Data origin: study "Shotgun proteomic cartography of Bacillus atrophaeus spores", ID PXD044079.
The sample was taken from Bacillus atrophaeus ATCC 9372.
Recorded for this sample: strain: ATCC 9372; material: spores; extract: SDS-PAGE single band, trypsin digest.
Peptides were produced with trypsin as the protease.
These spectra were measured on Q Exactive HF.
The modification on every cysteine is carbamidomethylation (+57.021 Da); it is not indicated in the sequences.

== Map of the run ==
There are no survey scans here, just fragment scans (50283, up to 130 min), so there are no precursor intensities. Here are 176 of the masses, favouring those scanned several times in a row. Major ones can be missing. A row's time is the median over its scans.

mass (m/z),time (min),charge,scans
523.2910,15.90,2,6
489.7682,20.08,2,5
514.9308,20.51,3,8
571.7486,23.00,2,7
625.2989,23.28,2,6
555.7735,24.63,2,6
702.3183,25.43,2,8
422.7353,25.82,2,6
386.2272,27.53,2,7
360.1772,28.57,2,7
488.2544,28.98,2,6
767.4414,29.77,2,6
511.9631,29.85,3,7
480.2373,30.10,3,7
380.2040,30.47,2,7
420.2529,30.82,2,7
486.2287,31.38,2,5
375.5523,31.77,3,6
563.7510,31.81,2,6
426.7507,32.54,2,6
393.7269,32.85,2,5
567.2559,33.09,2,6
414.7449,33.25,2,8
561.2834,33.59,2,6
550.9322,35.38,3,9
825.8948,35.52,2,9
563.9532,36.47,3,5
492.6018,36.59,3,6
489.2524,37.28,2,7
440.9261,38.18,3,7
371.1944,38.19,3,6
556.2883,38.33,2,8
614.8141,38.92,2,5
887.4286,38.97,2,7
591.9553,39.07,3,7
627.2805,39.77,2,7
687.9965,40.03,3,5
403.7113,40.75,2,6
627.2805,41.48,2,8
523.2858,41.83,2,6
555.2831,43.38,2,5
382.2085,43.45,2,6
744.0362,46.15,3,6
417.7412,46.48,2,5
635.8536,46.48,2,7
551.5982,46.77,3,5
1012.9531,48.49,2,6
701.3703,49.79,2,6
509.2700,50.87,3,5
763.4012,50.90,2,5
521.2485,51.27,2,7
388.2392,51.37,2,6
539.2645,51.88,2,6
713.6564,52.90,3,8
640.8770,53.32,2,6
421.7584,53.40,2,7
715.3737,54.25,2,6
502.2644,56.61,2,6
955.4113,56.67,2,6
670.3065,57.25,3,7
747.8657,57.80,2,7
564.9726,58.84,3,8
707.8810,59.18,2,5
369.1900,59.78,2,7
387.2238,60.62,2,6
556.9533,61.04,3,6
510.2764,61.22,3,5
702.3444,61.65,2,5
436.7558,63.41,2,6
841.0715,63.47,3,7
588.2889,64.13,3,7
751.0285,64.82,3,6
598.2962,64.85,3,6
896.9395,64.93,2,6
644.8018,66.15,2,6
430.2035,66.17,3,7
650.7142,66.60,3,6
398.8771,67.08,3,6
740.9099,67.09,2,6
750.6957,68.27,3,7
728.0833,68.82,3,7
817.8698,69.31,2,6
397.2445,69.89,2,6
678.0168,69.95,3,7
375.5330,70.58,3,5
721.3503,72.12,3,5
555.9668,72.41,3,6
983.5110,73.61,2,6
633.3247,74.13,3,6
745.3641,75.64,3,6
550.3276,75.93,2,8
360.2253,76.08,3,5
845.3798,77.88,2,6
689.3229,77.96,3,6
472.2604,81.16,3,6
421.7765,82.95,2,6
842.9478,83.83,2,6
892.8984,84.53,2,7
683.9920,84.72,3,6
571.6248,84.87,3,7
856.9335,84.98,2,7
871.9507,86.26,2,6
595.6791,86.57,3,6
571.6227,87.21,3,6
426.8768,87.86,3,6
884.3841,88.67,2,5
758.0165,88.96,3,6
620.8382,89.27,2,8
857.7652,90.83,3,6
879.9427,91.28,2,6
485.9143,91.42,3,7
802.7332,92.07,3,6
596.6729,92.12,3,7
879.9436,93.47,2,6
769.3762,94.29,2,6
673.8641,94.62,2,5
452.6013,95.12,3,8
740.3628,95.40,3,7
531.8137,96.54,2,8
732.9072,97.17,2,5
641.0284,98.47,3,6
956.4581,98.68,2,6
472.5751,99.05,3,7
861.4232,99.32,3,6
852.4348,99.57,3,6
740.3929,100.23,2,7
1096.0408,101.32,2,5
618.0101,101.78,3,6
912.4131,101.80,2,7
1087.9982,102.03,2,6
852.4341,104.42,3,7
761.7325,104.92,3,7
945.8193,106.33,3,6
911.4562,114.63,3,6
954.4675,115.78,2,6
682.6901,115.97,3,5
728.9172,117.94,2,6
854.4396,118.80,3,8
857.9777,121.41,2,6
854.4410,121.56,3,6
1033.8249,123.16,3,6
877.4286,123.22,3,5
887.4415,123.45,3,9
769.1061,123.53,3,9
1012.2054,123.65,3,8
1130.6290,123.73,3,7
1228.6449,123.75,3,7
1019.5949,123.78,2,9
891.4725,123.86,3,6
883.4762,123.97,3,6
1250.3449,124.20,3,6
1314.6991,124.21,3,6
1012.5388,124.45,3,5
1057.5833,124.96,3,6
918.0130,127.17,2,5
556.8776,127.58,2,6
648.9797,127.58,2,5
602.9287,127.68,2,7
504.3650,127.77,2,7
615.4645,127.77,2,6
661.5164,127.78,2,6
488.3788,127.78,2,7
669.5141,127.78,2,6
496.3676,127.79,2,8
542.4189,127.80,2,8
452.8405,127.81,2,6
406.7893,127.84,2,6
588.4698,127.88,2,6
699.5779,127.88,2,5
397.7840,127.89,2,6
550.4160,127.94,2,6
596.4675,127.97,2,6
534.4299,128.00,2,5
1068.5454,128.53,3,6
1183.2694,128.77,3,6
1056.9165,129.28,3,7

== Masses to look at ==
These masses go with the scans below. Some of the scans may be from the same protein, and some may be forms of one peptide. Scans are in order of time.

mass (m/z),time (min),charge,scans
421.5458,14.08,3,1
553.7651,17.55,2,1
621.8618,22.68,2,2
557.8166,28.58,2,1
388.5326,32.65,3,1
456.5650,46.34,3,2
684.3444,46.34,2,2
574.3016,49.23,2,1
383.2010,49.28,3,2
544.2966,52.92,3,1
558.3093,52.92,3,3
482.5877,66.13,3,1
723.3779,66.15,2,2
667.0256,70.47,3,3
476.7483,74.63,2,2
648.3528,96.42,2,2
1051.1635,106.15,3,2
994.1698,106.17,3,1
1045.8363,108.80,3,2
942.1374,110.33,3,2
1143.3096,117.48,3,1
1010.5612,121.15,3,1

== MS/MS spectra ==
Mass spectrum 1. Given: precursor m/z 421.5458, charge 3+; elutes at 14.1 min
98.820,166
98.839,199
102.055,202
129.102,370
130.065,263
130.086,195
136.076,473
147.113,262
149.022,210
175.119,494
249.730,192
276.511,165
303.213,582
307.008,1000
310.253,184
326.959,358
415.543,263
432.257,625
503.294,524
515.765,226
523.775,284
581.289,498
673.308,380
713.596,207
Interpretation: TDRWGGSAEKR
ID confidence: 99%
Source protein: NADH-dependent flavin oxidoreductase (BATR1942_10410, A0ABN3ZAP5)
Explained peaks: 175.119 y1+; 303.213 y2+; 432.257 y3+; 503.294 y4+; 523.775 y9++; 581.289 y10++; 673.308 b6+; 415.543 prec-H2O+++; 102.055 immonium E

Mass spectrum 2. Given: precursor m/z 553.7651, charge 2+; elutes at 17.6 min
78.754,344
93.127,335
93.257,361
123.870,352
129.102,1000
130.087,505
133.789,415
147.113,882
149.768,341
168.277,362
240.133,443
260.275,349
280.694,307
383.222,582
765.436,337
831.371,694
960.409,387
Interpretation: TDRWGGSAEK
ID confidence: 60%
Source protein: NADH-dependent flavin oxidoreductase (BATR1942_10410, A0ABN3ZAP5), if the peptide is right
Explained peaks: 147.113 y1+; 831.371 b8+; 960.409 b9+; 129.102 y1-H2O+; 130.087 y1-NH3+

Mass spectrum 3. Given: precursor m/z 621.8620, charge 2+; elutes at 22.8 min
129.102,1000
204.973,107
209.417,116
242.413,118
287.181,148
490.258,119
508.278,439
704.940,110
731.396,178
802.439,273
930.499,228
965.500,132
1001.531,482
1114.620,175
Interpretation: KLAQAIQAQGSK
ID confidence: 99%
Source protein: NADH-dependent flavin oxidoreductase (BATR1942_10410, A0ABN3ZAP5)
Explained peaks: 490.258 y5+; 731.396 y7+; 802.439 y8+; 930.499 y9+; 1001.531 y10+; 1114.620 y11+; 129.102 y1-H2O+

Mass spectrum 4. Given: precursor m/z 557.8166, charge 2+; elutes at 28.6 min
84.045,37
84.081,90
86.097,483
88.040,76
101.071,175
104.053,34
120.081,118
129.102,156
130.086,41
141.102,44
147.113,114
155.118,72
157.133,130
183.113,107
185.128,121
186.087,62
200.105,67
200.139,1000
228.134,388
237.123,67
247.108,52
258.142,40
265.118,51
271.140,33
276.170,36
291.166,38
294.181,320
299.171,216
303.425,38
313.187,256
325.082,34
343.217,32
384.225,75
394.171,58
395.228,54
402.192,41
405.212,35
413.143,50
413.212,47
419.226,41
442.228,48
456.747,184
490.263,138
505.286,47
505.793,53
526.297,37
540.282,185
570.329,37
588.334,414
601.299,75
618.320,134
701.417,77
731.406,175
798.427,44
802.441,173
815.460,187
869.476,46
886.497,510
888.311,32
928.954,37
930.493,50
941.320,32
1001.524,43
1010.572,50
Relative to scan 3, the neutral mass is about 128.09 Da lighter. The peaks in common include scan 3's y5+, y7+, y8+ and y9+.
Interpretation: LAQAIQAQGSK
ID confidence: 99%
Source protein: NADH-dependent flavin oxidoreductase (BATR1942_10410, A0ABN3ZAP5)
Explained peaks: 147.113 y1+; 291.166 y3+; 419.226 y4+; 490.263 y5+; 618.320 y6+; 731.406 y7+; 802.441 y8+; 930.493 y9+; 185.128 b2+; 313.187 b3+; 384.225 b4+; 129.102 y1-H2O+; 130.086 y1-NH3+; 237.123 y5-NH3++; 601.299 y6-NH3+; 456.747 y9-H2O++; 157.133 a2+; 271.140 int AQA; 84.045 immonium Q-NH3; 84.081 immonium K-NH3; 86.097 immonium L/I; 101.071 immonium Q
Likely also present: NIANLPSKEK (2+), giving 228.134 b2+; 299.171 b3+; 413.212 b4+; 526.297 b5+; 588.334 y5+; 701.417 y6+; 815.460 y7+; 886.497 y8+

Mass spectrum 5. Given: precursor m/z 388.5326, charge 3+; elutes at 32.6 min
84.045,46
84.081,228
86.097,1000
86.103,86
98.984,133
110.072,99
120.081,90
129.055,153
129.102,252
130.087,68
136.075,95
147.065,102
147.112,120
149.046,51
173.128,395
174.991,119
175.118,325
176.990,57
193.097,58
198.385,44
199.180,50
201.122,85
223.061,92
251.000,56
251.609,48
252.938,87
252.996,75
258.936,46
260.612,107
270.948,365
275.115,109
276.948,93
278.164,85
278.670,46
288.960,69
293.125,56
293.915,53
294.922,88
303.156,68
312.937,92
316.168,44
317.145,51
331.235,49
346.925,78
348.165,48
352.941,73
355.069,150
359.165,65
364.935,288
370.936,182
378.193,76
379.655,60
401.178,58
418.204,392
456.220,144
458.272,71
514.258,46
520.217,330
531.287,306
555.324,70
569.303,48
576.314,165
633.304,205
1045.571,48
Interpretation: TRM(ox)DLLNER
ID confidence: 99%
Source protein: NADH-dependent flavin oxidoreductase (BATR1942_10410, A0ABN3ZAP5)
Explained peaks: 175.118 y1+; 418.204 y3+; 531.287 y4+; 520.217 b4+; 260.612 b4++; 633.304 b5+; 401.178 y3-NH3+; 514.258 y4-NH3+; 456.220 b4-CH4SO+; 251.609 b4-H2O++; 569.303 b5-CH4SO+; 84.045 immonium E-H2O; 86.097 immonium L/I

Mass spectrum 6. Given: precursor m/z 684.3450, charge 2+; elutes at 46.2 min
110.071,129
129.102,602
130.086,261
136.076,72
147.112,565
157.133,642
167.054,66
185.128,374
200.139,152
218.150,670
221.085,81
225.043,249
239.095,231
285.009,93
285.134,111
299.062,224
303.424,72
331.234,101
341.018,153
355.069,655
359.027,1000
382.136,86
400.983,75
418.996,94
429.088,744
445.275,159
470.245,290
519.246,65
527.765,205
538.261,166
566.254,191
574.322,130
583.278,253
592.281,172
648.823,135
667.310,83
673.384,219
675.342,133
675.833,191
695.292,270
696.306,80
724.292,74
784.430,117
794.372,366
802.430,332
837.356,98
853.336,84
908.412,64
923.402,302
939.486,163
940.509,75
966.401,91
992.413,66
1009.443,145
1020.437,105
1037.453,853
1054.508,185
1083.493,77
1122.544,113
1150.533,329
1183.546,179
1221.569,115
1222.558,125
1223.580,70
Interpretation: ALEDHEVENIAK
ID confidence: 99%
Source protein: NADH-dependent flavin oxidoreductase (BATR1942_10410, A0ABN3ZAP5)
Explained peaks: 147.112 y1+; 218.150 y2+; 331.234 y3+; 445.275 y4+; 574.322 y5+; 673.384 y6+; 802.430 y7+; 939.486 y8+; 470.245 y8++; 1054.508 y9+; 527.765 y9++; 1183.546 y10+; 592.281 y10++; 648.823 y11++; 185.128 b2+; 566.254 b5+; 695.292 b6+; 794.372 b7+; 923.402 b8+; 1037.453 b9+; 1150.533 b10+; 1221.569 b11+; 129.102 y1-H2O+; 130.086 y1-NH3+; 200.139 y2-H2O+; 784.430 y7-H2O+; 519.246 y9-NH3++; 583.278 y10-H2O++; 1020.437 b9-NH3+; 157.133 a2+; 538.261 a5+; 1122.544 a10+; 675.342 prec-H2O++; 675.833 prec-NH3++; 382.136 int EDH; 110.071 immonium H

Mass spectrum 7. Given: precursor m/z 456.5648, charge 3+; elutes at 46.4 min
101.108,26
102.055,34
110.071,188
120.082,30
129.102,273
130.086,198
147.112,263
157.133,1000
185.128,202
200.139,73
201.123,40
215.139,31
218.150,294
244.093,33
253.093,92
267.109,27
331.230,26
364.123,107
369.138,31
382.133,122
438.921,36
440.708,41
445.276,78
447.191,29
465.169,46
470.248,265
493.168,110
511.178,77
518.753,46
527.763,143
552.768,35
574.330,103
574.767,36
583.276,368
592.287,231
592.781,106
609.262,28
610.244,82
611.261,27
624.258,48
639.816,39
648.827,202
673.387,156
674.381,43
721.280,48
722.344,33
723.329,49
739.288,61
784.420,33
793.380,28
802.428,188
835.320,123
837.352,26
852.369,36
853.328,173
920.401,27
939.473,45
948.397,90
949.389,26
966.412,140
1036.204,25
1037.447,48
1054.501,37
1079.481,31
Same neutral mass as scan 6, at another charge and at about the same time. The peaks in common include scan 6's y6+, y7+, y8+, y8++, y9+, y9++, y10++ and y11++.
Interpretation: ALEDHEVENIAK
ID confidence: 99%
Source protein: NADH-dependent flavin oxidoreductase (BATR1942_10410, A0ABN3ZAP5)
Explained peaks: 147.112 y1+; 218.150 y2+; 331.230 y3+; 445.276 y4+; 574.330 y5+; 673.387 y6+; 802.428 y7+; 939.473 y8+; 470.248 y8++; 1054.501 y9+; 527.763 y9++; 592.287 y10++; 648.827 y11++; 185.128 b2+; 1037.447 b9+; 129.102 y1-H2O+; 130.086 y1-NH3+; 200.139 y2-H2O+; 201.123 y2-NH3+; 784.420 y7-H2O+; 518.753 y9-H2O++; 583.276 y10-H2O++; 639.816 y11-H2O++; 157.133 a2+; 244.093 int EN; 253.093 int DH; 267.109 int HE; 364.123 int EDH-H2O; 382.133 int EDH; 511.178 int EDHE; 101.108 immonium K; 102.055 immonium E; 110.071 immonium H

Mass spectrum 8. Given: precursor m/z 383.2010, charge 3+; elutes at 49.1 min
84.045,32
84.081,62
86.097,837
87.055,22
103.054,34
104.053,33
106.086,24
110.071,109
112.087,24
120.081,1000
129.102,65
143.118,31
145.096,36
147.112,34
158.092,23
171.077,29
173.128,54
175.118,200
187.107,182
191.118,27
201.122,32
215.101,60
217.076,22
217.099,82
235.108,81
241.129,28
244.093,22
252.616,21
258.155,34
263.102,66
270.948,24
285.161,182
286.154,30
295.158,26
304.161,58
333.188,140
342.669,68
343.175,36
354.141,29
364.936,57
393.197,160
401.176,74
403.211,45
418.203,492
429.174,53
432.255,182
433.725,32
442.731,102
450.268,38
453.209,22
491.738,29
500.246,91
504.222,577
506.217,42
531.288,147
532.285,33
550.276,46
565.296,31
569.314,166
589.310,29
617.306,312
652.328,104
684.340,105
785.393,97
Against scan 5, the neutral mass is about 15.99 Da lighter. Shared peaks include scan 5's y1+, y3+ and y4+. Shifted by that mass, divided by the ion's charge: that scan's b4+ to 504.222, b4++ to 252.616, b5+ to 617.306.
Interpretation: TRMDLLNER
ID confidence: 99%
Source protein: NADH-dependent flavin oxidoreductase (BATR1942_10410, A0ABN3ZAP5)
Explained peaks: 175.118 y1+; 304.161 y2+; 418.203 y3+; 531.288 y4+; 258.155 b2+; 504.222 b4+; 252.616 b4++; 617.306 b5+; 158.092 y1-NH3+; 286.154 y2-H2O+; 401.176 y3-NH3+; 241.129 b2-NH3+; 589.310 a5+; 244.093 int NE; 84.045 immonium E-H2O; 86.097 immonium L/I; 87.055 immonium N; 104.053 immonium M; 112.087 immonium R-NH3
Likely also present: FDVTDHVTGR (3+), giving 263.102 b2+; 333.188 y3+; 432.255 y4+; 569.314 y5+; 684.340 y6+; 785.393 y7+

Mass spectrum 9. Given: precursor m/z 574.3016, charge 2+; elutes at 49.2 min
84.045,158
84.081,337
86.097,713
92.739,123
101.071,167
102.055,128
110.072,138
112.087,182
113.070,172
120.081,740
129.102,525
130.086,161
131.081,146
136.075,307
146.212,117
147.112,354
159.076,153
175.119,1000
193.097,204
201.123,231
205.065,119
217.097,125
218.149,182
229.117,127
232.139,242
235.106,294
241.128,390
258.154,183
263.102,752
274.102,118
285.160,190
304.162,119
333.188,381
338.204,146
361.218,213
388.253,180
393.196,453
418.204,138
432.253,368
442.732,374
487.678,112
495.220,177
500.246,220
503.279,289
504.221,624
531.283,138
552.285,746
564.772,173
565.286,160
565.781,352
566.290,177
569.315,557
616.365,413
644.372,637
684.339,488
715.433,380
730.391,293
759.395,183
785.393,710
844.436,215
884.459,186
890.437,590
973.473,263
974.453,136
The same neutral mass as scan 8, at another charge and at about the same time. Recurring here: scan 8's b2+, b4+, y1+, y2+, y3+ and y4+.
Interpretation: TRMDLLNER
ID confidence: 90%
Source protein: NADH-dependent flavin oxidoreductase (BATR1942_10410, A0ABN3ZAP5)
Explained peaks: 175.119 y1+; 304.162 y2+; 418.204 y3+; 531.283 y4+; 644.372 y5+; 759.395 y6+; 890.437 y7+; 258.154 b2+; 504.221 b4+; 730.391 b6+; 844.436 b7+; 973.473 b8+; 241.128 b2-NH3+; 565.286 prec-H2O++; 565.781 prec-NH3++; 84.045 immonium E-H2O; 86.097 immonium L/I; 102.055 immonium E; 112.087 immonium R-NH3

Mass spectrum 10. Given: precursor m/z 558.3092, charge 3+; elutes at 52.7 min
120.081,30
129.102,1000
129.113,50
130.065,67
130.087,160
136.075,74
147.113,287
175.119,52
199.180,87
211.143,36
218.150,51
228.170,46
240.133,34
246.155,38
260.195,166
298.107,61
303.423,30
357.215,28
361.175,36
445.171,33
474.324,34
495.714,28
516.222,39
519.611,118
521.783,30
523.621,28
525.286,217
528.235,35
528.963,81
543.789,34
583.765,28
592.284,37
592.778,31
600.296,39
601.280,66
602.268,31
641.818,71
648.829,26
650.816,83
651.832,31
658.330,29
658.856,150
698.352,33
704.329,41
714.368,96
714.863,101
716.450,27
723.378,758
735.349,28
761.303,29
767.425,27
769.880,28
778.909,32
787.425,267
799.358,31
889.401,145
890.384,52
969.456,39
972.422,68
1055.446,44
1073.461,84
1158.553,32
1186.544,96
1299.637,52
Interpretation: VKEGREEEIETIIK
ID confidence: 99%
Source protein: NADH-dependent flavin oxidoreductase (BATR1942_10410, A0ABN3ZAP5)
Explained peaks: 147.113 y1+; 260.195 y2+; 474.324 y4+; 716.450 y6+; 658.856 y11++; 723.378 y12++; 787.425 y13++; 525.286 y13+++; 228.170 b2+; 357.215 b3+; 600.296 b10++; 650.816 b11++; 129.102 y1-H2O+; 130.087 y1-NH3+; 543.789 y9-NH3++; 714.368 y12-H2O++; 714.863 y12-NH3++; 778.909 y13-NH3++; 211.143 b2-NH3+; 641.818 b11-H2O++; 698.352 b12-H2O++; 129.113 immonium R

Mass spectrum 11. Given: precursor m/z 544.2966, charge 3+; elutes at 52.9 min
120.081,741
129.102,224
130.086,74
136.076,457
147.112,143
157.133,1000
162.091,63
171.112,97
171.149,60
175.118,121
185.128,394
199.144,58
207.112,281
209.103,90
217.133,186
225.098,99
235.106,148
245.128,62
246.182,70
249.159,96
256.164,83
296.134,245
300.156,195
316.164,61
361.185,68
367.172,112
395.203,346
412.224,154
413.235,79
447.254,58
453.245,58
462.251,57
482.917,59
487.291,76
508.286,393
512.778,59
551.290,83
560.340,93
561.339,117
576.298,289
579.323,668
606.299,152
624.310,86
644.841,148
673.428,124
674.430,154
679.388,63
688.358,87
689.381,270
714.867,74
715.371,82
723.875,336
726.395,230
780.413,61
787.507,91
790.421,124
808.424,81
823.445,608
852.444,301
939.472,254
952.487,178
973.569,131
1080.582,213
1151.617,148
Interpretation: AIASHAKEPFALGYR
ID confidence: 99%
Source protein: NADH-dependent flavin oxidoreductase (BATR1942_10410, A0ABN3ZAP5)
Explained peaks: 175.118 y1+; 395.203 y3+; 508.286 y4+; 579.323 y5+; 726.395 y6+; 823.445 y7+; 412.224 y7++; 952.487 y8+; 1080.582 y9+; 1151.617 y10+; 644.841 y11++; 688.358 y12++; 723.875 y13++; 482.917 y13+++; 780.413 y14++; 185.128 b2+; 256.164 b3+; 551.290 b6+; 679.388 b7+; 808.424 b8+; 453.245 b9++; 714.867 y13-H2O++; 790.421 b8-H2O+; 157.133 a2+; 171.112 int LG; 209.103 int HA; 217.133 int PF-CO; 225.098 int SH; 245.128 int PF; 296.134 int ASH; 316.164 int PFA; 367.172 int ASHA; 120.081 immonium F; 136.076 immonium Y; 715.371 y13-H2O++ isotope

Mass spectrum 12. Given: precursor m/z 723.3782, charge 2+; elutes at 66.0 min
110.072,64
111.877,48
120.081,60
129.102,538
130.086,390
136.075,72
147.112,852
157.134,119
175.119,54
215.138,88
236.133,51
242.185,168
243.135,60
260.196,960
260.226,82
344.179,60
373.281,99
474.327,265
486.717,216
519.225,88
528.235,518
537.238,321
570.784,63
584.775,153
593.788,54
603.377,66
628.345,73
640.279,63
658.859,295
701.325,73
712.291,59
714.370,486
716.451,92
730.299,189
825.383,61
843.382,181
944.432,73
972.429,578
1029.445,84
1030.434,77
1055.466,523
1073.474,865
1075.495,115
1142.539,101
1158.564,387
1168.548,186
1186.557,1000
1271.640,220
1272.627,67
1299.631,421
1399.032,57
Compared with scan 10, this peptide measures about 227.16 Da lighter. Shared peaks include scan 10's y1+, y2+, y4+, y6+ and y11++. Moved by the same mass, divided by the ion's charge: scan 10's b10++ to 486.717 (b8++ here), b11++ to 537.238 (b9++ here).
Interpretation: EGREEEIETIIK
ID confidence: 99%
Source protein: NADH-dependent flavin oxidoreductase (BATR1942_10410, A0ABN3ZAP5)
Explained peaks: 147.112 y1+; 260.196 y2+; 373.281 y3+; 474.327 y4+; 603.377 y5+; 716.451 y6+; 658.859 y11++; 730.299 b6+; 843.382 b7+; 972.429 b8+; 486.717 b8++; 1073.474 b9+; 537.238 b9++; 1186.557 b10+; 593.788 b10++; 1299.631 b11+; 129.102 y1-H2O+; 130.086 y1-NH3+; 242.185 y2-H2O+; 712.291 b6-H2O+; 825.383 b7-H2O+; 1055.466 b9-H2O+; 528.235 b9-H2O++; 1168.548 b10-H2O+; 584.775 b10-H2O++; 944.432 a8+; 1158.564 a10+; 1271.640 a11+; 714.370 prec-H2O++; 215.138 int TI; 243.135 int EI; 344.179 int IET

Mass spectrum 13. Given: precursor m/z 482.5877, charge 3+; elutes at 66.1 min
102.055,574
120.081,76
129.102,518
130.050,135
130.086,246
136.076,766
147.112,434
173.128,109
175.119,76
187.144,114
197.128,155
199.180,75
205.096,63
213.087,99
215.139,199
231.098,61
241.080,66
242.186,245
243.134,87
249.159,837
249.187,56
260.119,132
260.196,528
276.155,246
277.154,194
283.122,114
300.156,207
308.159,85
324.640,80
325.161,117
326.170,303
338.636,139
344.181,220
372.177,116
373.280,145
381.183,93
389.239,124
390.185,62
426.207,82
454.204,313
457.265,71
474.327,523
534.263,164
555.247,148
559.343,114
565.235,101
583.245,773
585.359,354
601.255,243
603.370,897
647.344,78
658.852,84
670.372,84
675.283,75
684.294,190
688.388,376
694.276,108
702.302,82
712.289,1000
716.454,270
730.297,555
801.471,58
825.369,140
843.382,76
Same neutral mass as scan 12, in a different charge state and at about the same time. The peaks in common include that scan's b7+, y1+, y2+, y3+, y4+, y5+, y6+ and y11++.
Interpretation: EGREEEIETIIK
ID confidence: 99%
Source protein: NADH-dependent flavin oxidoreductase (BATR1942_10410, A0ABN3ZAP5)
Explained peaks: 147.112 y1+; 260.196 y2+; 373.280 y3+; 187.144 y3++; 474.327 y4+; 603.370 y5+; 716.454 y6+; 658.852 y11++; 601.255 b5+; 730.297 b6+; 843.382 b7+; 129.102 y1-H2O+; 130.086 y1-NH3+; 242.186 y2-H2O+; 585.359 y5-H2O+; 325.161 b3-H2O+; 454.204 b4-H2O+; 583.245 b5-H2O+; 712.289 b6-H2O+; 825.369 b7-H2O+; 102.055 a1+; 702.302 a6+; 197.128 int TI-H2O; 213.087 int ET-H2O; 215.139 int TI; 231.098 int ET; 243.134 int EI; 326.170 int IET-H2O; 344.181 int IET; 372.177 int EEI; 457.265 int IETI

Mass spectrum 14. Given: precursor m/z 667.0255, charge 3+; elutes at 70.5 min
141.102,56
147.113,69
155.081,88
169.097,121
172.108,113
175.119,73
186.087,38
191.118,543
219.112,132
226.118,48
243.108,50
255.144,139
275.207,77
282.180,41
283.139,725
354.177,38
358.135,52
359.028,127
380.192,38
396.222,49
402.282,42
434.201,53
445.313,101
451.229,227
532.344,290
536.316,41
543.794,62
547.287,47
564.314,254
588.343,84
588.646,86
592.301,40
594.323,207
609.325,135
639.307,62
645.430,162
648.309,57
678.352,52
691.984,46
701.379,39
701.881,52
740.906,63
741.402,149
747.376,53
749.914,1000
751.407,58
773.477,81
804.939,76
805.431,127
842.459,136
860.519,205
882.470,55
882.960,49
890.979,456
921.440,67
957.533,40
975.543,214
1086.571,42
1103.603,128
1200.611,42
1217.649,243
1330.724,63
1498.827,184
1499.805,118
Interpretation: AFPGQPAINQDSQISGLKK
ID confidence: 99%
Source protein: NADH-dependent flavin oxidoreductase (BATR1942_10410, A0ABN3ZAP5)
Explained peaks: 147.113 y1+; 275.207 y2+; 445.313 y4+; 532.344 y5+; 645.430 y6+; 773.477 y7+; 860.519 y8+; 975.543 y9+; 1103.603 y10+; 1217.649 y11+; 609.325 y11++; 1330.724 y12+; 701.379 y13++; 1498.827 y14+; 749.914 y14++; 842.459 y16++; 890.979 y17++; 594.323 y17+++; 219.112 b2+; 957.533 y9-H2O+; 1086.571 y10-NH3+; 543.794 y10-NH3++; 1200.611 y11-NH3+; 740.906 y14-H2O++; 741.402 y14-NH3++; 804.939 y15-H2O++; 805.431 y15-NH3++; 882.470 y17-NH3++; 191.118 a2+; 141.102 int PA-CO; 155.081 int PG; 169.097 int PA; 186.087 int GQ; 226.118 int QP; 243.108 int NQ; 282.180 int PAI; 283.139 int PGQ; 354.177 int GQPA; 358.135 int NQD; 380.192 int PGQP; 396.222 int PAIN; 451.229 int PGQPA; 564.314 int PGQPAI; 639.307 int PAINQD; 701.881 y13++ isotope

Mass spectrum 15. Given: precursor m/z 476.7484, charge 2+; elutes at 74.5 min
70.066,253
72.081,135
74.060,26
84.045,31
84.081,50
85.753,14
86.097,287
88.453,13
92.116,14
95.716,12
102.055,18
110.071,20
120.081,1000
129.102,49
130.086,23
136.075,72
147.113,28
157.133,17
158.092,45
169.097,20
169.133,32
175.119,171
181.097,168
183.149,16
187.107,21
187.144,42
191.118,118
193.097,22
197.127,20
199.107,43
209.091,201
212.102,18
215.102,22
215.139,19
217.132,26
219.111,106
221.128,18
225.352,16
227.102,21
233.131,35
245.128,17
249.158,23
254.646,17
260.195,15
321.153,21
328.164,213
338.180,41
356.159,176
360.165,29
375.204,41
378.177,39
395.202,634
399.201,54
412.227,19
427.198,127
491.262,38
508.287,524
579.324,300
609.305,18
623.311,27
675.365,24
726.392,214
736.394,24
Against scan 11, the neutral mass is about 678.39 Da lighter. Shared peaks include that scan's y1+, y3+, y4+, y5+, y6+ and y7++.
Interpretation: EPFALGYR
ID confidence: 99%
Source protein: NADH-dependent flavin oxidoreductase (BATR1942_10410, A0ABN3ZAP5)
Explained peaks: 175.119 y1+; 338.180 y2+; 395.202 y3+; 508.287 y4+; 254.646 y4++; 579.324 y5+; 726.392 y6+; 412.227 y7++; 227.102 b2+; 158.092 y1-NH3+; 321.153 y2-NH3+; 378.177 y3-NH3+; 491.262 y4-NH3+; 209.091 b2-H2O+; 356.159 b3-H2O+; 427.198 b4-H2O+; 102.055 a1+; 199.107 a2+; 191.118 int FA-CO; 217.132 int PF-CO; 219.111 int FA; 245.128 int PF; 70.066 immonium P; 84.045 immonium E-H2O; 86.097 immonium L/I; 120.081 immonium F; 136.075 immonium Y

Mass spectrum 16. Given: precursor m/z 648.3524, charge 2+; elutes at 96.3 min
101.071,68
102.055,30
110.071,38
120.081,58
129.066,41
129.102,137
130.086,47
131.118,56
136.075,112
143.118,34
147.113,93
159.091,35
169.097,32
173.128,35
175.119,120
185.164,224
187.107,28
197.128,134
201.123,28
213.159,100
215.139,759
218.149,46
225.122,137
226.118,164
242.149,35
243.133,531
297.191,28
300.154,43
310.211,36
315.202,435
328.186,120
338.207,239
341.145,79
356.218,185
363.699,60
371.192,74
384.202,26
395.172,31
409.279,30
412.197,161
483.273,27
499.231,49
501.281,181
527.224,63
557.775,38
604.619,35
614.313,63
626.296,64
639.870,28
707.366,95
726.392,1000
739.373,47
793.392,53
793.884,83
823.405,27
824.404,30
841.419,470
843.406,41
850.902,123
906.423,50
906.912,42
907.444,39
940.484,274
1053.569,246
Interpretation: EILVDPQWPAK
ID confidence: 99%
Source protein: NADH-dependent flavin oxidoreductase (BATR1942_10410, A0ABN3ZAP5)
Explained peaks: 147.113 y1+; 218.149 y2+; 315.202 y3+; 501.281 y4+; 726.392 y6+; 363.699 y6++; 841.419 y7+; 940.484 y8+; 1053.569 y9+; 243.133 b2+; 356.218 b3+; 129.102 y1-H2O+; 130.086 y1-NH3+; 201.123 y2-NH3+; 297.191 y3-H2O+; 483.273 y4-H2O+; 823.405 y7-H2O+; 225.122 b2-H2O+; 338.207 b3-H2O+; 102.055 a1+; 215.139 a2+; 169.097 int PA; 185.164 int LV-CO; 213.159 int LV; 226.118 int PQ; 328.186 int LVD; 341.145 int DPQ; 412.197 int PQW; 527.224 int DPQW; 101.071 immonium Q; 159.091 immonium W

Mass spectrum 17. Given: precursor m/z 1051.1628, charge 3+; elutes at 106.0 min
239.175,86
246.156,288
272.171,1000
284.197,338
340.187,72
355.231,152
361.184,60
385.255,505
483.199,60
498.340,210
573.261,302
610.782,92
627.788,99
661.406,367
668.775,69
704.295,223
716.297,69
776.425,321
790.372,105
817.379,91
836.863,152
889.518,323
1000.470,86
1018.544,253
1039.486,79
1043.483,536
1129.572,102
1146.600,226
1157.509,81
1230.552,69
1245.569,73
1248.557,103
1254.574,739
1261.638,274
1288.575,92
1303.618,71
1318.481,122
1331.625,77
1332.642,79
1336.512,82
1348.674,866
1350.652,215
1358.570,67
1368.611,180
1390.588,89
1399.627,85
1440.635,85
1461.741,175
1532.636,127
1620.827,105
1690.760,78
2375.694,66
Interpretation: IAVAPM(ox)THYSSNEDGTISDQELDYIIPR
ID confidence: 90%
Source protein: NADH-dependent flavin oxidoreductase (BATR1942_10410, A0ABN3ZAP5)
Explained peaks: 272.171 y2+; 385.255 y3+; 498.340 y4+; 661.406 y5+; 776.425 y6+; 889.518 y7+; 1018.544 y8+; 1146.600 y9+; 1261.638 y10+; 1348.674 y11+; 1461.741 y12+; 284.197 b3+; 355.231 b4+; 1288.575 b12+; 1690.760 b16+; 1129.572 y9-NH3+; 1331.625 y11-NH3+; 1399.627 b13-H2O+; 836.863 b16-H2O++; 483.199 int PM(ox)TH

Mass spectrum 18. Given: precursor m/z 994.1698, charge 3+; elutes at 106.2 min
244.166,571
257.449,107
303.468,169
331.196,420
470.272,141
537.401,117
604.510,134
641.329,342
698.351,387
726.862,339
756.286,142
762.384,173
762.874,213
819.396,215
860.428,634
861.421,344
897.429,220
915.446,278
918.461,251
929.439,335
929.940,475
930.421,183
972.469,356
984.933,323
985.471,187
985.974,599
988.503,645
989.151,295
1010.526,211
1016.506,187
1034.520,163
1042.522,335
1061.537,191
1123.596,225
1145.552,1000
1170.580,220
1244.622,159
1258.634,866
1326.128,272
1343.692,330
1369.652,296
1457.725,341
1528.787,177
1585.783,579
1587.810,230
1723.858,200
Interpretation: RAIEAGFDGVEIHGANGYLIQQFYSPK
ID confidence: 99%
Source protein: NADH-dependent flavin oxidoreductase (BATR1942_10410, A0ABN3ZAP5)
Explained peaks: 244.166 y2+; 331.196 y3+; 641.329 y5+; 897.429 y7+; 1010.526 y8+; 1123.596 y9+; 1343.692 y11+; 1457.725 y12+; 1528.787 y13+; 1585.783 y14+; 918.461 y16++; 470.272 b4+; 860.428 b8+; 1016.506 b10+; 1145.552 b11+; 1258.634 b12+; 698.351 b13++; 726.862 b14++; 762.384 b15++; 819.396 b16++; 929.439 b18++; 985.974 b19++; 1042.522 b20++; 1170.580 b22++; 988.503 prec-NH3+++; 929.940 b18++ isotope

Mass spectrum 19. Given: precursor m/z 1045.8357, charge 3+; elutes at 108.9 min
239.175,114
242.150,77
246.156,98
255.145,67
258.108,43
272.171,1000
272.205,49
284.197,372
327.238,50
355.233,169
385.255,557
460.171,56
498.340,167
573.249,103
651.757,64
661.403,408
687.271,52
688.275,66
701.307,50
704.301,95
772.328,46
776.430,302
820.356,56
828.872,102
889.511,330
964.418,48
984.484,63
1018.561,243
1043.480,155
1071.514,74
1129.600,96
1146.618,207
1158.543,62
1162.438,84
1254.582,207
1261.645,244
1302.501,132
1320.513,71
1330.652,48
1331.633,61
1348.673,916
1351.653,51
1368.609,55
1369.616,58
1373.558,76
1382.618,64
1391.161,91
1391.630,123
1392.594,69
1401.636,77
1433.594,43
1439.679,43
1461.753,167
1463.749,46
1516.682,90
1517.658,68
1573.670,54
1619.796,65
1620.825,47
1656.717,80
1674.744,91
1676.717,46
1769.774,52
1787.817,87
Relative to scan 17, the neutral mass is about 15.98 Da lighter. Recurring here: that scan's y5+, y6+, y7+, y8+, y9+, y10+, y11+ and y12+. Moved by the same mass: scan 17's b16+ to 1674.744.
Interpretation: IAVAPMTHYSSNEDGTISDQELDYIIPR
ID confidence: 99%
Source protein: NADH-dependent flavin oxidoreductase (BATR1942_10410, A0ABN3ZAP5)
Explained peaks: 272.171 y2+; 385.255 y3+; 498.340 y4+; 661.403 y5+; 776.430 y6+; 889.511 y7+; 1018.561 y8+; 1146.618 y9+; 1261.645 y10+; 1348.673 y11+; 1461.753 y12+; 1619.796 y14+; 1391.161 y24++; 284.197 b3+; 355.233 b4+; 984.484 b9+; 1071.514 b10+; 1158.543 b11+; 1401.636 b13+; 1516.682 b14+; 1573.670 b15+; 1674.744 b16+; 1787.817 b17+; 255.145 y2-NH3+; 1129.600 y9-NH3+; 1330.652 y11-H2O+; 1331.633 y11-NH3+; 1382.618 y24-NH3++; 1254.582 b12-H2O+; 1656.717 b16-H2O+; 828.872 b16-H2O++; 327.238 a4+; 242.150 int AVA; 258.108 int QE

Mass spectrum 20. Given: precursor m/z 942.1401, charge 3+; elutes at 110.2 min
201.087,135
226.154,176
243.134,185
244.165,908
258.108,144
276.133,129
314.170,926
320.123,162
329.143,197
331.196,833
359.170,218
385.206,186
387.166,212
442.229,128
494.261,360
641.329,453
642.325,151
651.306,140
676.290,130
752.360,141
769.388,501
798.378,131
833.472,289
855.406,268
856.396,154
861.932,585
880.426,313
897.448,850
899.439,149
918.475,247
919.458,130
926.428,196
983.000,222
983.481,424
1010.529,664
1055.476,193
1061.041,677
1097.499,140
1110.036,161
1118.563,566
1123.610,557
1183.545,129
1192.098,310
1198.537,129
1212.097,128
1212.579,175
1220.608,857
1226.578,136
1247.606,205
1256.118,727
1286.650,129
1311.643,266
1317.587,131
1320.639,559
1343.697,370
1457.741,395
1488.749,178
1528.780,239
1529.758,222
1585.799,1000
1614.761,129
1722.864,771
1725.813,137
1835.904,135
Against scan 18, this peptide measures about 156.09 Da lighter. The peaks in common include that scan's y7+, y8+, y9+, y11+, y12+, y13+, y14+ and y16++.
Interpretation: AIEAGFDGVEIHGANGYLIQQFYSPK
ID confidence: 99%
Source protein: NADH-dependent flavin oxidoreductase (BATR1942_10410, A0ABN3ZAP5)
Explained peaks: 244.165 y2+; 331.196 y3+; 494.261 y4+; 641.329 y5+; 769.388 y6+; 897.448 y7+; 1010.529 y8+; 1123.610 y9+; 1343.697 y11+; 1457.741 y12+; 1528.780 y13+; 1585.799 y14+; 1722.864 y15+; 861.932 y15++; 918.475 y16++; 983.000 y17++; 1061.041 y19++; 1118.563 y20++; 1192.098 y21++; 1220.608 y22++; 1256.118 y23++; 1320.639 y24++; 314.170 b3+; 385.206 b4+; 442.229 b5+; 1247.606 b23++; 226.154 y2-H2O+; 752.360 y6-NH3+; 880.426 y7-NH3+; 1110.036 y20-NH3++; 1212.097 y22-NH3++; 1311.643 y24-H2O++; 201.087 int EA; 243.134 int IE; 258.108 int EAG; 276.133 int QF; 320.123 int GFD

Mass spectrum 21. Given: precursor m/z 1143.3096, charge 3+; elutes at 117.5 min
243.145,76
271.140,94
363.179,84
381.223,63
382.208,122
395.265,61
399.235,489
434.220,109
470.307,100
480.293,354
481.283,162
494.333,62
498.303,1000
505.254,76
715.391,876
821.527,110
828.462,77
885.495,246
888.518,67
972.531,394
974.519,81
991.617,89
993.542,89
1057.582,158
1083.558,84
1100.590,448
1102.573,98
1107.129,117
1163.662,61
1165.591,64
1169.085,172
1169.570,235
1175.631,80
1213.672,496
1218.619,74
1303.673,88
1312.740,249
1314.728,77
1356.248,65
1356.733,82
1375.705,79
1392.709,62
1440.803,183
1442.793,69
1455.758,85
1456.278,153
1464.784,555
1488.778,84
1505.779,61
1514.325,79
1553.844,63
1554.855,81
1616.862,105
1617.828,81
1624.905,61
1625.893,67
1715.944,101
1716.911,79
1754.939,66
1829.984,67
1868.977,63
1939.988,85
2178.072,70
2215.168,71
Interpretation: VGNKVPLIAVGSIHTADEALQVIQSGIPLAAMGR isolated at M+2
ID confidence: 99%
Source protein: NADH-dependent flavin oxidoreductase (BATR1942_10410, A0ABN3ZAP5)
Explained peaks: 363.179 y3+; 434.220 y4+; 505.254 y5+; 715.391 y7+; 828.462 y8+; 885.495 y9+; 972.531 y10+; 1100.590 y11+; 1213.672 y12+; 1312.740 y13+; 1440.803 y14+; 1624.905 y16+; 1868.977 y18+; 1464.784 y29++; 1514.325 y30++; 271.140 b3+; 399.235 b4+; 498.303 b5+; 821.527 b8+; 991.617 b10+; 993.542 b20++; 1057.582 b21++; 1107.129 b22++; 1163.662 b23++; 1356.248 b27++; 1083.558 y11-NH3+; 1456.278 y29-NH3++; 381.223 b4-H2O+; 382.208 b4-NH3+; 480.293 b5-H2O+; 481.283 b5-NH3+; 243.145 a3+; 470.307 a5+; 395.265 int PLIA; 494.333 int PLIAV

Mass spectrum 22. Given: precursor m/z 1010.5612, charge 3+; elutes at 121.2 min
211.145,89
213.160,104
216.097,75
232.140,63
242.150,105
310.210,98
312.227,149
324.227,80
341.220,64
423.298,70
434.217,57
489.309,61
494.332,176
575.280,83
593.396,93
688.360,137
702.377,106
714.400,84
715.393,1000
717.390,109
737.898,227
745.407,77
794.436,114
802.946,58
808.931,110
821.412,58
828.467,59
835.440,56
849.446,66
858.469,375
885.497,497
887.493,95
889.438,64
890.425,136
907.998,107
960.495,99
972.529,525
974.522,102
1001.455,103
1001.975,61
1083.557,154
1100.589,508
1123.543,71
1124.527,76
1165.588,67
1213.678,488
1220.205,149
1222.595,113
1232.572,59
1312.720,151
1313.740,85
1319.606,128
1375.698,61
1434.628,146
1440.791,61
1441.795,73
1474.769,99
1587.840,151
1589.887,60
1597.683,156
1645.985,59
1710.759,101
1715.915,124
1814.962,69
Interpretation: VPLIAVGSIHTADEALQVIQSGIPLAAMGR isolated at M+2
ID confidence: 99%
Source protein: NADH-dependent flavin oxidoreductase (BATR1942_10410, A0ABN3ZAP5)
Explained peaks: 232.140 y2+; 434.217 y4+; 715.393 y7+; 828.467 y8+; 885.497 y9+; 972.529 y10+; 1100.589 y11+; 1213.678 y12+; 1312.720 y13+; 1440.791 y14+; 310.210 b3+; 423.298 b4+; 494.332 b5+; 593.396 b6+; 702.377 b14++; 1474.769 b15+; 737.898 b15++; 794.436 b16++; 1715.915 b17+; 858.469 b17++; 907.998 b18++; 1083.557 y11-NH3+; 211.145 int PL; 213.160 int VI; 216.097 int QS; 242.150 int LQ; 324.227 int PLI; 341.220 int LQV; 1441.795 y14+ isotope

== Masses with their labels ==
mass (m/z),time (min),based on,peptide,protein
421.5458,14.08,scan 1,TDRWGGSAEKR,NADH-dependent flavin oxidoreductase (A0ABN3ZAP5)
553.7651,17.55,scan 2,TDRWGGSAEK (uncertain),"NADH-dependent flavin oxidoreductase (A0ABN3ZAP5), if the peptide is right"
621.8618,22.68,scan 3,KLAQAIQAQGSK,NADH-dependent flavin oxidoreductase (A0ABN3ZAP5)
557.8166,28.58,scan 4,LAQAIQAQGSK,NADH-dependent flavin oxidoreductase (A0ABN3ZAP5)
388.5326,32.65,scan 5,TRM(ox)DLLNER,NADH-dependent flavin oxidoreductase (A0ABN3ZAP5)
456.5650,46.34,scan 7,ALEDHEVENIAK,NADH-dependent flavin oxidoreductase (A0ABN3ZAP5)
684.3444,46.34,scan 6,ALEDHEVENIAK,NADH-dependent flavin oxidoreductase (A0ABN3ZAP5)
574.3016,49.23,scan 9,TRMDLLNER,NADH-dependent flavin oxidoreductase (A0ABN3ZAP5)
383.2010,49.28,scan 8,TRMDLLNER,NADH-dependent flavin oxidoreductase (A0ABN3ZAP5)
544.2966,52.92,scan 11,AIASHAKEPFALGYR,NADH-dependent flavin oxidoreductase (A0ABN3ZAP5)
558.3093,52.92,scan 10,VKEGREEEIETIIK,NADH-dependent flavin oxidoreductase (A0ABN3ZAP5)
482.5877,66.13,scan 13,EGREEEIETIIK,NADH-dependent flavin oxidoreductase (A0ABN3ZAP5)
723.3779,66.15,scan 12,EGREEEIETIIK,NADH-dependent flavin oxidoreductase (A0ABN3ZAP5)
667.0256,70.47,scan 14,AFPGQPAINQDSQISGLKK,NADH-dependent flavin oxidoreductase (A0ABN3ZAP5)
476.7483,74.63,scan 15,EPFALGYR,NADH-dependent flavin oxidoreductase (A0ABN3ZAP5)
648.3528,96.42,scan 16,EILVDPQWPAK,NADH-dependent flavin oxidoreductase (A0ABN3ZAP5)
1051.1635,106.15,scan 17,IAVAPM(ox)THYSSNEDGTISDQELDYIIPR,NADH-dependent flavin oxidoreductase (A0ABN3ZAP5)
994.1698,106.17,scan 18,RAIEAGFDGVEIHGANGYLIQQFYSPK,NADH-dependent flavin oxidoreductase (A0ABN3ZAP5)
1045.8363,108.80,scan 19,IAVAPMTHYSSNEDGTISDQELDYIIPR,NADH-dependent flavin oxidoreductase (A0ABN3ZAP5)
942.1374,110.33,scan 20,AIEAGFDGVEIHGANGYLIQQFYSPK,NADH-dependent flavin oxidoreductase (A0ABN3ZAP5)
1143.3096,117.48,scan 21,VGNKVPLIAVGSIHTADEALQVIQSGIPLAAMGR isolated at M+2,NADH-dependent flavin oxidoreductase (A0ABN3ZAP5)
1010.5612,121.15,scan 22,VPLIAVGSIHTADEALQVIQSGIPLAAMGR isolated at M+2,NADH-dependent flavin oxidoreductase (A0ABN3ZAP5)

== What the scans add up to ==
- Scans 1, 3, 4, 5, 6, 7, 8, 9, 10, 11, 12, 13, 14, 15, 16, 17, 18, 19, 20, 21 and 22: 16 peptides of NADH-dependent flavin oxidoreductase (BATR1942_10410, A0ABN3ZAP5). These scans cover residues 24-51, 71-100, 138-149, 157-183, 188-198, 212-226 and 277-344 of its 372 residues. Scan 2 may belong here too.